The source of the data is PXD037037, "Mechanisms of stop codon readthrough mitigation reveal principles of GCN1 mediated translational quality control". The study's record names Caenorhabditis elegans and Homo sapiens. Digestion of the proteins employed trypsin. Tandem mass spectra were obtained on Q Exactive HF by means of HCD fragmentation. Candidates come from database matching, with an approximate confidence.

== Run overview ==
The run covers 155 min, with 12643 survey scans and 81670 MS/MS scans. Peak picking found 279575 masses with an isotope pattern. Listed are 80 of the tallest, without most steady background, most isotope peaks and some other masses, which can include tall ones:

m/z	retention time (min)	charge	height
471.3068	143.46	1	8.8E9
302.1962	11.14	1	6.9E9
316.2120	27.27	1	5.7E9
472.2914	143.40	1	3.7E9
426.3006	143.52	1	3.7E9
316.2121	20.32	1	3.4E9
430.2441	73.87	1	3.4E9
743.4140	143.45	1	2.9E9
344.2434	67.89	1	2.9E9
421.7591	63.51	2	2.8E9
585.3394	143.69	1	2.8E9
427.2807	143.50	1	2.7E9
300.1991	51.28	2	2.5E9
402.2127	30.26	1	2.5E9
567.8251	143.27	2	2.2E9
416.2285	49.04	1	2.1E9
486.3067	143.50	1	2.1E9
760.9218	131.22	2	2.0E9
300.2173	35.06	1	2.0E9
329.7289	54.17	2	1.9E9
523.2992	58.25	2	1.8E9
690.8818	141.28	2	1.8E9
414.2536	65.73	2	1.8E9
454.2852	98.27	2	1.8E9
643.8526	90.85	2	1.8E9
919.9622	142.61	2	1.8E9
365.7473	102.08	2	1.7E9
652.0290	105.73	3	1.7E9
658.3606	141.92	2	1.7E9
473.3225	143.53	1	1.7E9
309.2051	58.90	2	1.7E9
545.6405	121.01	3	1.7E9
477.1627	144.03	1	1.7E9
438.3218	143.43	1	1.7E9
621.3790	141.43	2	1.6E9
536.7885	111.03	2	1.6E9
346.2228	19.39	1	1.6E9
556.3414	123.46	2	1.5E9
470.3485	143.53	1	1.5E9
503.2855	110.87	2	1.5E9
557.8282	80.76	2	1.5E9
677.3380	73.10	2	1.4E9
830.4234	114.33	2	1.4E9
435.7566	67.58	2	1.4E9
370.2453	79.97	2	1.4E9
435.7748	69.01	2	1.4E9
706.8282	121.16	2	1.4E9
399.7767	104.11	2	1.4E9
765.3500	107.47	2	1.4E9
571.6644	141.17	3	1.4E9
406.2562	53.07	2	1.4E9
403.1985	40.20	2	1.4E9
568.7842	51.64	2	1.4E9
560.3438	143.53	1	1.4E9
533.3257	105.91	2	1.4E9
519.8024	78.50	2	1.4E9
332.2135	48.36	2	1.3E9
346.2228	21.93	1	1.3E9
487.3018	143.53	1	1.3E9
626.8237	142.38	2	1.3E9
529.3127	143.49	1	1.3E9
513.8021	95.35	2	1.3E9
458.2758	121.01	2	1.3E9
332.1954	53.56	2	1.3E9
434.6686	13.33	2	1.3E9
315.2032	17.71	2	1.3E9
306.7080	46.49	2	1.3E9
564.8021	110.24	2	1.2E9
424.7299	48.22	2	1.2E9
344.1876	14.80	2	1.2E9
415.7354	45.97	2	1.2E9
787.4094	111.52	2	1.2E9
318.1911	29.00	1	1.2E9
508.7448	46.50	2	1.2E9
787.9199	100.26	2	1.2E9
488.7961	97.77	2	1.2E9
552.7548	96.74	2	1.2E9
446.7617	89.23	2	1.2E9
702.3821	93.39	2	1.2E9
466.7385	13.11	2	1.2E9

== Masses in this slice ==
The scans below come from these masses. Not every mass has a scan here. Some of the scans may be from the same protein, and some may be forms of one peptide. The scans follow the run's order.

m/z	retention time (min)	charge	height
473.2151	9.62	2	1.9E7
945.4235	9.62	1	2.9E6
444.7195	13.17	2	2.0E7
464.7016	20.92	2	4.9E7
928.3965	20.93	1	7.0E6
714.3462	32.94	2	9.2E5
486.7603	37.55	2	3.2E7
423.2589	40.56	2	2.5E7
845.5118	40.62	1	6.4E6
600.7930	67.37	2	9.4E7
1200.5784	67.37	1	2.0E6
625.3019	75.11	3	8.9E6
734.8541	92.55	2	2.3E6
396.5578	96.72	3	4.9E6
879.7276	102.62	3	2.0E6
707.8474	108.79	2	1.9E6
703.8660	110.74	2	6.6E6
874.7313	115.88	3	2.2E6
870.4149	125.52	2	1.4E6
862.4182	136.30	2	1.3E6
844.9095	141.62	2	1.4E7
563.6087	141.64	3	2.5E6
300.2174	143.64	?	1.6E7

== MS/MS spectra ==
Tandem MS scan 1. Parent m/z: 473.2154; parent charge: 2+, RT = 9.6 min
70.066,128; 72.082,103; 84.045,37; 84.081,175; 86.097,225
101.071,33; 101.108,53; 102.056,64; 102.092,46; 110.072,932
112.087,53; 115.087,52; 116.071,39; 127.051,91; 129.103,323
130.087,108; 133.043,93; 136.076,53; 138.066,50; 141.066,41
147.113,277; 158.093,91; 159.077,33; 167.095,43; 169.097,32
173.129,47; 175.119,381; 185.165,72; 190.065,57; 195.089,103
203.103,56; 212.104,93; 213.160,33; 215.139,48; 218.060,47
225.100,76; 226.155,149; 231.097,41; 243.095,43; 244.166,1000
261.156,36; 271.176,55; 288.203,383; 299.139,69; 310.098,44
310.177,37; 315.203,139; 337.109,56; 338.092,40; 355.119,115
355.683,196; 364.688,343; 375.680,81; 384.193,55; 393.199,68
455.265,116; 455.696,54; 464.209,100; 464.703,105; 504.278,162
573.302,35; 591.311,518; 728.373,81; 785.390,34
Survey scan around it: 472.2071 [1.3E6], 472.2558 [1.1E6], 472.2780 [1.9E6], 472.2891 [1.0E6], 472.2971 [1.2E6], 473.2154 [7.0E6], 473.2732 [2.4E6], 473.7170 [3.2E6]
Rank 1: C(cam)GHSSELR
How sure: very strong, 99%
Protein: Ubiquitin-ribosomal protein eL40 fusion protein (ubq-2, P49632)
Labelled peaks: 175.119 (y1+) | 288.203 (y2+) | 504.278 (y4+) | 591.311 (y5+) | 728.373 (y6+) | 364.688 (y6++) | 785.390 (y7+) | 393.199 (y7++) | 218.060 (b2+) | 355.119 (b3+) | 158.093 (y1-NH3+) | 271.176 (y2-NH3+) | 573.302 (y5-H2O+) | 355.683 (y6-H2O++) | 384.193 (y7-H2O++) | 337.109 (b3-H2O+) | 133.043 (a1+) | 190.065 (a2+) | 464.209 (precursor-H2O++) | 464.703 (precursor-NH3++) | 195.089 (GH internal) | 225.100 (HS internal) | 84.045 (immonium E-H2O) | 86.097 (immonium L/I) | 102.056 (immonium E) | 110.072 (immonium H) | 112.087 (immonium R-NH3)

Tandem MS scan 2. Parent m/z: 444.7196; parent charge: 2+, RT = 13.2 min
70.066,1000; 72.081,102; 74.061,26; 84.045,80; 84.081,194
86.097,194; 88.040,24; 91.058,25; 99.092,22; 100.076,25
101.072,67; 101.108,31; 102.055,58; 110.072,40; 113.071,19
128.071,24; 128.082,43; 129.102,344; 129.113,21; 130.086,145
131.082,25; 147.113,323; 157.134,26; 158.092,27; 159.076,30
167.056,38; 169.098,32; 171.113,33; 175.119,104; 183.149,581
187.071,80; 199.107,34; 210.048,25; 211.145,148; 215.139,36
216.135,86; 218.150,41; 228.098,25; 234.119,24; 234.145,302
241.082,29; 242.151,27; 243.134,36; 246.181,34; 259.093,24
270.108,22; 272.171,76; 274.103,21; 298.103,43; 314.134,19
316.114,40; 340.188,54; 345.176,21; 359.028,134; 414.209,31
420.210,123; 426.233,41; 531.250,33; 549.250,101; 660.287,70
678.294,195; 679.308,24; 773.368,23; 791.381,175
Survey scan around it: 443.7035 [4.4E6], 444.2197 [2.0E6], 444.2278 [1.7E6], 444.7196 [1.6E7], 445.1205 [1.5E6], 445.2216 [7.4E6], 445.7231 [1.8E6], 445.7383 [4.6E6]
Rank 1: no reliable match

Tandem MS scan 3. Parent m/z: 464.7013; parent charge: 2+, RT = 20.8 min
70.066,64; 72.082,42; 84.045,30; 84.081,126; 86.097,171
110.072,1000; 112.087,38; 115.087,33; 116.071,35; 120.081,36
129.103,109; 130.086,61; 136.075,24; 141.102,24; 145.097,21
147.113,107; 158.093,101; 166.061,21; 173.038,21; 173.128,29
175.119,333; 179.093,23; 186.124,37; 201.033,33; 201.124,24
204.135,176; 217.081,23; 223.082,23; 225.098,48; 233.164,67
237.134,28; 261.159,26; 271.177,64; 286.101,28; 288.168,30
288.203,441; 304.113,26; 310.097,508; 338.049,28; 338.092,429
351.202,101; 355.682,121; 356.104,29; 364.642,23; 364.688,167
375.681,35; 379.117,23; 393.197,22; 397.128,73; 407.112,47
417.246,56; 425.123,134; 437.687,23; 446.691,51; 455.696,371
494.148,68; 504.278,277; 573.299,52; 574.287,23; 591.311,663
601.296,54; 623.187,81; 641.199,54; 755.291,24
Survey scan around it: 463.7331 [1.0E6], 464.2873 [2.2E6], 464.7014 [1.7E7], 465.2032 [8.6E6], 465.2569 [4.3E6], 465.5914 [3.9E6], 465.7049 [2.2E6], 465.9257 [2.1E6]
Compared with scan 1, this peptide measures about 17.03 Da lighter. Recurring here: that scan's y1+, y2+, y4+, y5+, y6++ and y7++. Moved by the same mass: that scan's b2+ to 201.033, b3+ to 338.092.
Rank 1: C(pyrocam)GHSSELR
How sure: strong, 90%
Protein: Ubiquitin-ribosomal protein eL40 fusion protein (ubq-2, P49632)
Labelled peaks: 175.119 (y1+) | 288.203 (y2+) | 417.246 (y3+) | 504.278 (y4+) | 591.311 (y5+) | 364.688 (y6++) | 393.197 (y7++) | 201.033 (b2+) | 338.092 (b3+) | 425.123 (b4+) | 641.199 (b6+) | 158.093 (y1-NH3+) | 271.177 (y2-NH3+) | 573.299 (y5-H2O+) | 574.287 (y5-NH3+) | 355.682 (y6-H2O++) | 407.112 (b4-H2O+) | 494.148 (b5-H2O+) | 623.187 (b6-H2O+) | 173.038 (a2+) | 310.097 (a3+) | 397.128 (a4+) | 455.696 (precursor-H2O++) | 217.081 (SE internal) | 225.098 (HS internal) | 286.101 (SSE-H2O internal) | 304.113 (SSE internal) | 84.045 (immonium E-H2O) | 86.097 (immonium L/I) | 110.072 (immonium H) | 112.087 (immonium R-NH3)

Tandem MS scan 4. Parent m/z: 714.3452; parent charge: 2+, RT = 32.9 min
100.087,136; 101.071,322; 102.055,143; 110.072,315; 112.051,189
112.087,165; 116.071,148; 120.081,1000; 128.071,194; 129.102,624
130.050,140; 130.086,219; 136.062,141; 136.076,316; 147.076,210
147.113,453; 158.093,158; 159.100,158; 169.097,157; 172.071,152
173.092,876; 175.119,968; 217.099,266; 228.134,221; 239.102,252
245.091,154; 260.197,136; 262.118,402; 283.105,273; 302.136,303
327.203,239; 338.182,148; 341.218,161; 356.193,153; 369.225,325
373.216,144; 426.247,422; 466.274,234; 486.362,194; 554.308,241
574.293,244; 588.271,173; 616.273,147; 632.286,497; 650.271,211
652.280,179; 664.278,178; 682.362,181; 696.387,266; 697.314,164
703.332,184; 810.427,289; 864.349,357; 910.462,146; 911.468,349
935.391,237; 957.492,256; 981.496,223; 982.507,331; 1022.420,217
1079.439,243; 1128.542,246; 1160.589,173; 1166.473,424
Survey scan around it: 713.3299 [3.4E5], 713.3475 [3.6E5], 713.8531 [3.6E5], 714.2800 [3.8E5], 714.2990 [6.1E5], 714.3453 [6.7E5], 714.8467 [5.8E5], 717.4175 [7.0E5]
Rank 1: GNQGNFQQQGPPR
How sure: very strong, 99%
Protein: Survival of motor neuron-related-splicing factor 30 (tdrd-3, Q965Q9)
Labelled peaks: 175.119 (y1+) | 369.225 (y3+) | 426.247 (y4+) | 554.308 (y5+) | 682.362 (y6+) | 810.427 (y7+) | 957.492 (y8+) | 1128.542 (y10+) | 172.071 (b2+) | 158.093 (y1-NH3+) | 283.105 (b3-NH3+) | 101.071 (immonium Q) | 112.087 (immonium R-NH3) | 120.081 (immonium F)

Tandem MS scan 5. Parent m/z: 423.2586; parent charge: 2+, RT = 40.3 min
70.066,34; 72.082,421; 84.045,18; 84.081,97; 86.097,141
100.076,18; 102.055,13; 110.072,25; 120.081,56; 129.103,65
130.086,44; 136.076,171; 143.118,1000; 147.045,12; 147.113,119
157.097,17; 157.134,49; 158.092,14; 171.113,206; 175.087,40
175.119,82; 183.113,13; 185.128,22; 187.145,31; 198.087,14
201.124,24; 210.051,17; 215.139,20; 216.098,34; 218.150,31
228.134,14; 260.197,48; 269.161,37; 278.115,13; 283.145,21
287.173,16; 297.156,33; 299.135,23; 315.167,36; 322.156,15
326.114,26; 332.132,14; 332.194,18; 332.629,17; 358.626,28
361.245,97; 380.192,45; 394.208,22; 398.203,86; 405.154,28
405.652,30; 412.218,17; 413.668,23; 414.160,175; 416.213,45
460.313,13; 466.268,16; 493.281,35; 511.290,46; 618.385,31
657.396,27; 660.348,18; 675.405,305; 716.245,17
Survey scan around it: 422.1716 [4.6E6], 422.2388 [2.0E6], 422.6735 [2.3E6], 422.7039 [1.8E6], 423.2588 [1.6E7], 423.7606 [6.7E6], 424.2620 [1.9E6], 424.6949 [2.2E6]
Rank 1: AVGGTVTIK
How sure: very strong, 99%
Labelled peaks: 147.113 (y1+) | 260.197 (y2+) | 361.245 (y3+) | 460.313 (y4+) | 618.385 (y6+) | 675.405 (y7+) | 171.113 (b2+) | 228.134 (b3+) | 129.103 (y1-H2O+) | 130.086 (y1-NH3+) | 657.396 (y7-H2O+) | 143.118 (a2+) | 157.097 (VG internal) | 183.113 (TV-H2O internal) | 187.145 (TI-CO internal) | 198.087 (GGT-H2O internal) | 201.124 (TV internal) | 215.139 (TI internal) | 216.098 (GGT internal) | 315.167 (VGGT internal) | 72.082 (immonium V) | 84.081 (immonium K-NH3) | 86.097 (immonium L/I)

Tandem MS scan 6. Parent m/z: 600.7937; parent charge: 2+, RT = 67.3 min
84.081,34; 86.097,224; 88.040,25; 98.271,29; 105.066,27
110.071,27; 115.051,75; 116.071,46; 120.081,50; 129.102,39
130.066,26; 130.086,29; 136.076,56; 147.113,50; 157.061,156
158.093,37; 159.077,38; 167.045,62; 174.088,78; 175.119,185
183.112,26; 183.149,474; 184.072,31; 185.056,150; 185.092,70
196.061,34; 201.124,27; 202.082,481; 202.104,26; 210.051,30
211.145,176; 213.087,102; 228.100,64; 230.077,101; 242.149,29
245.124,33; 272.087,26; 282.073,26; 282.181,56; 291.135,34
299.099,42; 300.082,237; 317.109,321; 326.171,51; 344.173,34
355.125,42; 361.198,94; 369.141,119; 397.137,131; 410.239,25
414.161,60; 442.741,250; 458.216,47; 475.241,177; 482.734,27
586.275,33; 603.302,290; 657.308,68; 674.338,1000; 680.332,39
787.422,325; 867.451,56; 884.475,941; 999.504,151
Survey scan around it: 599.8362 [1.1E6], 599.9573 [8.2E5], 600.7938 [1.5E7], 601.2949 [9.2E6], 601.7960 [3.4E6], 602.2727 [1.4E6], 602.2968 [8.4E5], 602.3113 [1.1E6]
Rank 1: SNDPIAQNWR
How sure: very strong, 99%
Protein: Uncharacterized protein K12H4.5 (K12H4.5, P34526)
Labelled peaks: 175.119 (y1+) | 361.198 (y2+) | 475.241 (y3+) | 603.302 (y4+) | 674.338 (y5+) | 787.422 (y6+) | 884.475 (y7+) | 442.741 (y7++) | 999.504 (y8+) | 202.082 (b2+) | 317.109 (b3+) | 414.161 (b4+) | 158.093 (y1-NH3+) | 344.173 (y2-NH3+) | 458.216 (y3-NH3+) | 586.275 (y4-NH3+) | 657.308 (y5-NH3+) | 867.451 (y7-NH3+) | 184.072 (b2-H2O+) | 185.056 (b2-NH3+) | 299.099 (b3-H2O+) | 300.082 (b3-NH3+) | 397.137 (b4-NH3+) | 174.088 (a2+) | 183.149 (PI-CO internal) | 185.092 (DP-CO internal) | 211.145 (PI internal) | 213.087 (DP internal) | 230.077 (ND internal) | 282.181 (PIA internal) | 326.171 (DPI internal) | 410.239 (PIAQ internal) | 86.097 (immonium L/I) | 88.040 (immonium D)

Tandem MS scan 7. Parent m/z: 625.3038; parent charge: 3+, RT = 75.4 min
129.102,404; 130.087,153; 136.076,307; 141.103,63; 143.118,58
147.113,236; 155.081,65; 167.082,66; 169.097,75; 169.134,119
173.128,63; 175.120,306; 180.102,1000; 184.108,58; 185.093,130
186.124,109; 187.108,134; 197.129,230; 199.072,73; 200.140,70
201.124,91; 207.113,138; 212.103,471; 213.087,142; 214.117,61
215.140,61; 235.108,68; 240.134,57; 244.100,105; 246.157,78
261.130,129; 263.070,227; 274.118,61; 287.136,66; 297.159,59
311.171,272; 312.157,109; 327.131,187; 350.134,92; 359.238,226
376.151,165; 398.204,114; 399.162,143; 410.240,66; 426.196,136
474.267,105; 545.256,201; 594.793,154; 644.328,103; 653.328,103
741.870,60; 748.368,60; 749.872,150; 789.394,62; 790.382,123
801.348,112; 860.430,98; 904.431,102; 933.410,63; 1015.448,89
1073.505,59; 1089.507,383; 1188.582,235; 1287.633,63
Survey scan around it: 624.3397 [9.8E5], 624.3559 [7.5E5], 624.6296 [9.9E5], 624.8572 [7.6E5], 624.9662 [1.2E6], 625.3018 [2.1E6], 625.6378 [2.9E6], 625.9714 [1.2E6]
Rank 1: not identified

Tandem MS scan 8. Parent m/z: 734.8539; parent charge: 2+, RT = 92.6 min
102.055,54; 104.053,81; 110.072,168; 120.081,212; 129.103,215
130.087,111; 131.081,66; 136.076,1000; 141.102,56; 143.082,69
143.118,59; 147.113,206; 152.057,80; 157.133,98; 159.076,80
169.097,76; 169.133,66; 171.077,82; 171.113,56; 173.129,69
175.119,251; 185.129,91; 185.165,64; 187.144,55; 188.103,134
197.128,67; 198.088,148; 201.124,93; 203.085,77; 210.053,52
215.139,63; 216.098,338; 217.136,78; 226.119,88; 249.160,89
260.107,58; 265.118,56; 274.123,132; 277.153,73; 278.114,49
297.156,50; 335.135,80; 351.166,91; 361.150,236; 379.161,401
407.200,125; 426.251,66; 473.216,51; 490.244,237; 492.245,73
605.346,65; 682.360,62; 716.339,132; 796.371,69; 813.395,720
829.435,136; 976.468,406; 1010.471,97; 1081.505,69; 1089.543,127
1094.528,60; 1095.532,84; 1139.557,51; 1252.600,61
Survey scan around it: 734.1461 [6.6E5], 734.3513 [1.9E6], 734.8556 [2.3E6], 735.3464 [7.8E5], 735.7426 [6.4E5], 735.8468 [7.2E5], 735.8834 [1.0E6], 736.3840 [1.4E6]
Rank 1: GTGNYFFQQGPPR
How sure: strong, 90%
Protein: Survival of motor neuron-related-splicing factor 30 (tdrd-3, Q965Q9)
Labelled peaks: 175.119 (y1+) | 426.251 (y4+) | 682.360 (y6+) | 829.435 (y7+) | 1139.557 (y9+) | 159.076 (b2+) | 216.098 (b3+) | 198.088 (b3-H2O+) | 131.081 (a2+) | 188.103 (a3+) | 335.135 (GNY internal) | 120.081 (immonium F) | 136.076 (immonium Y)
Another precursor seems to contribute: NTYIYPPEPSMR, charge 2, m/z 734.35; its peaks: 379.161 (b3+) | 490.244 (y4+) | 492.245 (b4+) | 716.339 (y6+) | 813.395 (y7+) | 1089.543 (y9+) | 1252.600 (y10+)

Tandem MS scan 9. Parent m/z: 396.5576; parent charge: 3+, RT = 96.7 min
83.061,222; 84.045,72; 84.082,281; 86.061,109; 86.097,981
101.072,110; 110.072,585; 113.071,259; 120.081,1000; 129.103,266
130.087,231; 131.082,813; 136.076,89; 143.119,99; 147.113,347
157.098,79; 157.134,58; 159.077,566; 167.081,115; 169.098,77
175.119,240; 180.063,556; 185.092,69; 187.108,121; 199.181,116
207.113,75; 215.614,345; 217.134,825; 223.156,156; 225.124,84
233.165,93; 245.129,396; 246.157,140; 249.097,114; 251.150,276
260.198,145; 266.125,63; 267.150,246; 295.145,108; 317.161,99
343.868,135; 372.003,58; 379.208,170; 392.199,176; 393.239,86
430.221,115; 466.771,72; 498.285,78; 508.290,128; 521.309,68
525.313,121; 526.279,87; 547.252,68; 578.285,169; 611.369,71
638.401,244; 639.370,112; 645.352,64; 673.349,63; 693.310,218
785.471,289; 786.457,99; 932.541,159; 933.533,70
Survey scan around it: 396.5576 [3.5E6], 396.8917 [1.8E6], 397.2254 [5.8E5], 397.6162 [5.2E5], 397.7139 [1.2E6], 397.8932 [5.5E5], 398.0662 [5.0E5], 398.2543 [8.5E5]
Rank 1: ASPFFLQHIK
How sure: very strong, 99%
Protein: Ribose-phosphate pyrophosphokinase N-terminal domain-containing protein (CELE_W04G3.5, Q23166)
Labelled peaks: 147.113 (y1+) | 260.198 (y2+) | 525.313 (y4+) | 638.401 (y5+) | 785.471 (y6+) | 393.239 (y6++) | 932.541 (y7+) | 466.771 (y7++) | 343.868 (y8+++) | 159.077 (b2+) | 129.103 (y1-H2O+) | 130.087 (y1-NH3+) | 508.290 (y4-NH3+) | 131.082 (a2+) | 157.098 (SP-CO internal) | 167.081 (SP-H2O internal) | 185.092 (SP internal) | 217.134 (PF-CO internal) | 223.156 (HI-CO internal) | 245.129 (PF internal) | 251.150 (HI internal) | 266.125 (QH internal) | 267.150 (FF-CO internal) | 295.145 (FF internal) | 379.208 (LQH internal) | 392.199 (PFF internal) | 526.279 (FLQH internal) | 84.045 (immonium Q-NH3) | 84.082 (immonium K-NH3) | 86.097 (immonium L/I) | 101.072 (immonium Q) | 110.072 (immonium H) | 120.081 (immonium F)

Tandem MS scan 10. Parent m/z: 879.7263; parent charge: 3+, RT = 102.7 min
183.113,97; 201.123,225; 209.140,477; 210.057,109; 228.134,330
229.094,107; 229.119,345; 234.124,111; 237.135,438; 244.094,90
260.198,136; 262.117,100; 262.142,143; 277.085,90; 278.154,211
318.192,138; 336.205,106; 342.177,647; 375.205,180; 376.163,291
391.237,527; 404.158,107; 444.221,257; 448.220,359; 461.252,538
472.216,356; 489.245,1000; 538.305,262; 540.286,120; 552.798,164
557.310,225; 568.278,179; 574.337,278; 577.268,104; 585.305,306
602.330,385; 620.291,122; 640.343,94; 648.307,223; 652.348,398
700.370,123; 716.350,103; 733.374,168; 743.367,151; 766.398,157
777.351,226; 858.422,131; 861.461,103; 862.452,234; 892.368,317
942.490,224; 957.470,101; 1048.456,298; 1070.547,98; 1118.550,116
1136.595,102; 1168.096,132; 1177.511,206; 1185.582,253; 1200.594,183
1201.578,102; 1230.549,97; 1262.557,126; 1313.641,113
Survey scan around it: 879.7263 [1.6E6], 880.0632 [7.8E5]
Rank 1: IDVDTRLEQDQM(ox)EGVDEAEWDK
How sure: very strong, 99%
Protein: Coronin-7 (pod-1, K8F7Z0)
Labelled peaks: 262.142 (y2+) | 448.220 (y3+) | 577.268 (y4+) | 648.307 (y5+) | 777.351 (y6+) | 892.368 (y7+) | 1048.456 (y9+) | 1177.511 (y10+) | 1262.557 (y21++) | 229.119 (b2+) | 700.370 (b6+) | 942.490 (b8+) | 1070.547 (b9+) | 1185.582 (b10+) | 1313.641 (b11+) | 1230.549 (y21-CH4SO++) | 342.177 (b6-NH3++) | 201.123 (a2+)

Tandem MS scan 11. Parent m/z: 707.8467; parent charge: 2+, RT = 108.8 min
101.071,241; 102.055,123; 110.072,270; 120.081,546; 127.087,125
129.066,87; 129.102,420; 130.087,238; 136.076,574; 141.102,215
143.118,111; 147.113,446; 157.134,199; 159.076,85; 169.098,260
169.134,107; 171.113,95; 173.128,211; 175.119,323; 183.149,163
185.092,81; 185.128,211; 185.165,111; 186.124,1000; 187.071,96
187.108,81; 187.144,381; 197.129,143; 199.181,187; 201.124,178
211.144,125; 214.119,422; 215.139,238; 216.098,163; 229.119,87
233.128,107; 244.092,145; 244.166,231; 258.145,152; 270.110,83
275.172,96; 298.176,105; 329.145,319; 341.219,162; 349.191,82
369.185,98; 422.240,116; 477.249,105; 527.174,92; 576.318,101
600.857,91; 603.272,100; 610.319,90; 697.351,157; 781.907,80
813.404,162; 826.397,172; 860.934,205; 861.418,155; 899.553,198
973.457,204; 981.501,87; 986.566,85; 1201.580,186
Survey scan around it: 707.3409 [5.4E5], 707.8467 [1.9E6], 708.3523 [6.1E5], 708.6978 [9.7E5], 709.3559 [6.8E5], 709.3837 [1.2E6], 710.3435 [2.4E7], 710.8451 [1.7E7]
Rank 1: NVDLFESSTFQK
How sure: very strong, 99%
Protein: Hum-2 (Q17383)
Labelled peaks: 147.113 (y1+) | 275.172 (y2+) | 422.240 (y3+) | 610.319 (y5+) | 697.351 (y6+) | 826.397 (y7+) | 973.457 (y8+) | 1201.580 (y10+) | 214.119 (b2+) | 329.145 (b3+) | 129.102 (y1-H2O+) | 130.087 (y1-NH3+) | 258.145 (y2-NH3+) | 186.124 (a2+) | 101.071 (immonium Q) | 102.055 (immonium E) | 120.081 (immonium F)
Another precursor seems to contribute: IADQSPLIVQMAK, charge 2, m/z 707.39; its peaks: 185.128 (b2+) | 349.191 (y3+) | 477.249 (y4+) | 576.318 (y5+) | 986.566 (y9+)

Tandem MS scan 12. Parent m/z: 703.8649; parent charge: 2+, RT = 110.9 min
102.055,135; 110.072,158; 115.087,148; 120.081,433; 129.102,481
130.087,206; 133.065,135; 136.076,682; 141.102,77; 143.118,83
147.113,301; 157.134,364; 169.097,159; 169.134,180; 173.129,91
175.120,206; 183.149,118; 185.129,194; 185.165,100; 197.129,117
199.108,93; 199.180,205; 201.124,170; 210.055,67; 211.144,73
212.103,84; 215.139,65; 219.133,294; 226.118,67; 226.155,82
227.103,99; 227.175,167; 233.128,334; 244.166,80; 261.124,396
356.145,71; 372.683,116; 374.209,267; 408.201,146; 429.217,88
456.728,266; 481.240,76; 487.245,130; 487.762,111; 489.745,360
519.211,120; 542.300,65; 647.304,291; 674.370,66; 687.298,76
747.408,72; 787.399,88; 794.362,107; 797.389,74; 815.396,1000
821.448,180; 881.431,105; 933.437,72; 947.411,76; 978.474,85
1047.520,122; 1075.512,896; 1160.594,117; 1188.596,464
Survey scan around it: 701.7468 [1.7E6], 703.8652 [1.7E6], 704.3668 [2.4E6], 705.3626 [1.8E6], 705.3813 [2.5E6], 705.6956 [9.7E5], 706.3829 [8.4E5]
Rank 1: KPEEYPAPYLLS
How sure: very strong, 99%
Protein: Uncharacterized protein K12H4.5 (K12H4.5, P34526)
Labelled peaks: 219.133 (y2+) | 226.155 (b2+) | 647.304 (b5+) | 372.683 (b6++) | 815.396 (b7+) | 408.201 (b7++) | 456.728 (b8++) | 1075.512 (b9+) | 1188.596 (b10+) | 201.124 (y2-H2O+) | 797.389 (b7-H2O+) | 787.399 (a7+) | 1047.520 (a9+) | 1160.594 (a10+) | 356.145 (PEE internal) | 374.209 (PYL internal) | 429.217 (YPAP internal) | 519.211 (PEEY internal) | 542.300 (PAPYL internal) | 687.298 (PEEYPA internal) | 102.055 (immonium E) | 136.076 (immonium Y)

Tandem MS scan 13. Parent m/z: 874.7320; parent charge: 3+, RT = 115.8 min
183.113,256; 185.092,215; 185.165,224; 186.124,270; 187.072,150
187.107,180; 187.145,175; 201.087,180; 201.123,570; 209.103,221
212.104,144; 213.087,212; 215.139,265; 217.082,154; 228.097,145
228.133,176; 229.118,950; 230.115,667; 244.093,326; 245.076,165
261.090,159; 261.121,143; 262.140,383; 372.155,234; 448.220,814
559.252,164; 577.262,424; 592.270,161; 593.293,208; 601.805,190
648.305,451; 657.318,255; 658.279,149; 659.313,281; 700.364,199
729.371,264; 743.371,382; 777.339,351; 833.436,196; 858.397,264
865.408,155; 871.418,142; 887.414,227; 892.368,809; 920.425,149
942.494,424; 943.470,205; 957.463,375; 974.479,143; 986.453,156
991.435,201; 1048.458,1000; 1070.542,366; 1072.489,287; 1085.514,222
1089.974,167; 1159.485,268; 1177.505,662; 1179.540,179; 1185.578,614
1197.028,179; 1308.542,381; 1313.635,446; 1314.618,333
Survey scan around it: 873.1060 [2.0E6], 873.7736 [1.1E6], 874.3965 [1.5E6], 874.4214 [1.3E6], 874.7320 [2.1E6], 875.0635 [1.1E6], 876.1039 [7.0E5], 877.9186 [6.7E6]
Rank 1: IDVDTRLEQDQMEGVDEAEWDK via the M+1 peak
How sure: very strong, 99%
Protein: Coronin-7 (pod-1, K8F7Z0)
Labelled peaks: 262.140 (y2+) | 448.220 (y3+) | 577.262 (y4+) | 648.305 (y5+) | 777.339 (y6+) | 892.368 (y7+) | 991.435 (y8+) | 1048.458 (y9+) | 1177.505 (y10+) | 1308.542 (y11+) | 1089.974 (y18++) | 1197.028 (y20++) | 229.118 (b2+) | 700.364 (b6+) | 942.494 (b8+) | 1070.542 (b9+) | 1185.578 (b10+) | 593.293 (b10++) | 1313.635 (b11+) | 657.318 (b11++) | 865.408 (b15++) | 559.252 (y4-H2O+) | 1159.485 (y10-H2O+) | 201.123 (a2+) | 187.072 (EG internal) | 201.087 (EA internal) | 217.082 (DT internal) | 244.093 (QD internal) | 245.076 (DE internal) | 261.090 (ME internal) | 372.155 (QDQ internal)

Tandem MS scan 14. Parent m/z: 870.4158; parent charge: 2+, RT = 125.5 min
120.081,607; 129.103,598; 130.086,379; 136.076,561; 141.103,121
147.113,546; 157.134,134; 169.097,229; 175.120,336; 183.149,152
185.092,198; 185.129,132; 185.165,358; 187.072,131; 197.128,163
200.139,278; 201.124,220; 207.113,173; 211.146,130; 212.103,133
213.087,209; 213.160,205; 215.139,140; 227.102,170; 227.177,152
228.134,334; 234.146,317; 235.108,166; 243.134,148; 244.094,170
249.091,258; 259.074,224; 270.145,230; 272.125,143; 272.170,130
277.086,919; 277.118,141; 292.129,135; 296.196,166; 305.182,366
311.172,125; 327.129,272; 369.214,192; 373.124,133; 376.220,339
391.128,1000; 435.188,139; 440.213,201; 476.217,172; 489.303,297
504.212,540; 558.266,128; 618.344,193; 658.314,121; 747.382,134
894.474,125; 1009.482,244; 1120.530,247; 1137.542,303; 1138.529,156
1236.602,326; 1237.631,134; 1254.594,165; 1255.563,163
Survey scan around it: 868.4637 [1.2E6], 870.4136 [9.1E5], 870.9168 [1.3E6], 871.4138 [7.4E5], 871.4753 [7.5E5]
Rank 1: M(ox)ENLVQDEFELAASK
How sure: very strong, 99%
Protein: Uncharacterized protein B0252.5 (B0252.5, Q10918)
Labelled peaks: 147.113 (y1+) | 234.146 (y2+) | 305.182 (y3+) | 376.220 (y4+) | 489.303 (y5+) | 618.344 (y6+) | 1009.482 (y9+) | 1137.542 (y10+) | 1236.602 (y11+) | 277.086 (b2+) | 391.128 (b3+) | 504.212 (b4+) | 129.103 (y1-H2O+) | 130.086 (y1-NH3+) | 213.087 (b2-CH4SO+) | 259.074 (b2-H2O+) | 327.129 (b3-CH4SO+) | 440.213 (b4-CH4SO+) | 249.091 (a2+) | 476.217 (a4+) | 157.134 (LA-CO internal) | 185.129 (LA internal) | 185.165 (LV-CO internal) | 200.139 (NL-CO internal) | 213.160 (LV internal) | 215.139 (EL-CO internal) | 228.134 (NL internal) | 243.134 (EL internal) | 244.094 (EN internal) | 277.118 (EF internal) | 120.081 (immonium F)

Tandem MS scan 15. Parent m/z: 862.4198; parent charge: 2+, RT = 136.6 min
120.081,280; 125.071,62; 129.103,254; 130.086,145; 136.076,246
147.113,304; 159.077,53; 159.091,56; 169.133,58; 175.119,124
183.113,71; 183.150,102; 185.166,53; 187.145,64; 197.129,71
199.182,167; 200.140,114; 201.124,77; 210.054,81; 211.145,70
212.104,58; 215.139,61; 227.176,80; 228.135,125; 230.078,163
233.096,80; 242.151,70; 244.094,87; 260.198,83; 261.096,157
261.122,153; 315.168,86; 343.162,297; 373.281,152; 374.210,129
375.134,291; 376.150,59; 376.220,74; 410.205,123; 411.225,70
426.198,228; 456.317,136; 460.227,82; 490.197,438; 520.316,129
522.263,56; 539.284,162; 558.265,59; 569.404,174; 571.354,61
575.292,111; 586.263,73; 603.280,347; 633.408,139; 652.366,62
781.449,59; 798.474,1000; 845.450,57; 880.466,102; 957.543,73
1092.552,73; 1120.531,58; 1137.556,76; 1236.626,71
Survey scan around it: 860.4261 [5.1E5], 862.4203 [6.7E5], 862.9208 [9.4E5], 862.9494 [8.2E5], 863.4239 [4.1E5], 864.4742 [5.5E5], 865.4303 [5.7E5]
Compared with scan 14, this peptide measures about 15.99 Da lighter. Shared peaks include scan 14's y1+ and y4+. Moved by the same mass: that scan's b3+ to 375.134.
Rank 1: MENLVQDEFELAASK
How sure: strong, 90%
Protein: Uncharacterized protein B0252.5 (B0252.5, Q10918)
Labelled peaks: 147.113 (y1+) | 376.220 (y4+) | 375.134 (b3+) | 129.103 (y1-H2O+) | 130.086 (y1-NH3+) | 374.210 (y7-H2O++) | 233.096 (a2+) | 120.081 (immonium F)

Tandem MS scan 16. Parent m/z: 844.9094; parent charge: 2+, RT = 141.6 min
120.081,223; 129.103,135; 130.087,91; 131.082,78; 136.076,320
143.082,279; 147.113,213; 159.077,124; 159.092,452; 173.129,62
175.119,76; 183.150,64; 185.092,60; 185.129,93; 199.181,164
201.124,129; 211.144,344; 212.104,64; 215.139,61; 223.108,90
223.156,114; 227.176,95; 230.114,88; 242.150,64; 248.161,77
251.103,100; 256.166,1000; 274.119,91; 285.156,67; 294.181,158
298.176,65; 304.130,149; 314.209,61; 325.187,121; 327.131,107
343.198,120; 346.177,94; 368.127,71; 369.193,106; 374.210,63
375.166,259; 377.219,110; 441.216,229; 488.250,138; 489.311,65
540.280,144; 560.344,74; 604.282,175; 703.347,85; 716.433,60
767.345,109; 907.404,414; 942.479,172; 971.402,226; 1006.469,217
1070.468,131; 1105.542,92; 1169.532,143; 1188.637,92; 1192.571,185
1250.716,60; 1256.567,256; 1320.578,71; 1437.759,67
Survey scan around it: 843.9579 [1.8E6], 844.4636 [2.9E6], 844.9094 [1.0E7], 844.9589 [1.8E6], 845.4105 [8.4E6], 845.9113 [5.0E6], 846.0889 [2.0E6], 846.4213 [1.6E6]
Rank 1: AALLSYVGM(ox)YYM(ox)FK
How sure: very strong, 99%
Protein: ATP synthase subunit e, mitochondrial (CELE_F44E5.1, Q9XU97)
Labelled peaks: 147.113 (y1+) | 294.181 (y2+) | 441.216 (y3+) | 604.282 (y4+) | 767.345 (y5+) | 971.402 (y7+) | 1070.468 (y8+) | 1320.578 (y10+) | 143.082 (b2+) | 256.166 (b3+) | 129.103 (y1-H2O+) | 130.087 (y1-NH3+) | 377.219 (y3-CH4SO+) | 540.280 (y4-CH4SO+) | 703.347 (y5-CH4SO+) | 907.404 (y7-CH4SO+) | 1006.469 (y8-CH4SO+) | 1169.532 (y9-CH4SO+) | 1256.567 (y10-CH4SO+) | 304.130 (VGM(ox) internal) | 314.209 (LLS internal) | 368.127 (GM(ox)Y internal) | 120.081 (immonium F) | 136.076 (immonium Y)

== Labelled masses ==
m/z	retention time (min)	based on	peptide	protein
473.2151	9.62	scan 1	C(cam)GHSSELR	ubq-2
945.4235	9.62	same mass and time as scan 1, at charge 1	C(cam)GHSSELR	ubq-2
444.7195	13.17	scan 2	unknown	-
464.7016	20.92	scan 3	C(pyrocam)GHSSELR	ubq-2
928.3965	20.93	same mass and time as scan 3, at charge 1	C(pyrocam)GHSSELR	ubq-2
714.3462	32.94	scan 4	GNQGNFQQQGPPR	tdrd-3
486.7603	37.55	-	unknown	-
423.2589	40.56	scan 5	AVGGTVTIK	-
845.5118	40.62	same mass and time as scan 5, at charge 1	AVGGTVTIK	-
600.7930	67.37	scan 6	SNDPIAQNWR	K12H4.5
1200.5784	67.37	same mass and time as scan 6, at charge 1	SNDPIAQNWR	K12H4.5
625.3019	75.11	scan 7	unknown	-
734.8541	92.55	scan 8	GTGNYFFQQGPPR	tdrd-3
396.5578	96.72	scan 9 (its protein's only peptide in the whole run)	ASPFFLQHIK	Ribose-phosphate pyrophosphokinase N-terminal domain-containing protein (Q23166) (rests on one peptide)
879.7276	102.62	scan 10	IDVDTRLEQDQM(ox)EGVDEAEWDK	pod-1
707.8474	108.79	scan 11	NVDLFESSTFQK	Hum-2 (Q17383)
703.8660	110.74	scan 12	KPEEYPAPYLLS	K12H4.5
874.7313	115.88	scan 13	IDVDTRLEQDQMEGVDEAEWDK via the M+1 peak	pod-1
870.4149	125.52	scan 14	M(ox)ENLVQDEFELAASK	B0252.5
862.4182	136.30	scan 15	MENLVQDEFELAASK	B0252.5
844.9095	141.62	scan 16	AALLSYVGM(ox)YYM(ox)FK	ATP synthase subunit e, mitochondrial (Q9XU97)
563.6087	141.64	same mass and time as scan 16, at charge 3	AALLSYVGM(ox)YYM(ox)FK	ATP synthase subunit e, mitochondrial (Q9XU97)
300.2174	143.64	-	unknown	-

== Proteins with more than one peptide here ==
- Scans 4 and 8: 2 peptides of Survival of motor neuron-related-splicing factor 30 (tdrd-3, Q965Q9). These scans cover residues 455-480 of its 605 residues.
- Scans 6 and 12: 2 peptides of Uncharacterized protein K12H4.5 (K12H4.5, P34526). These scans cover residues 70-91 of its 97 residues.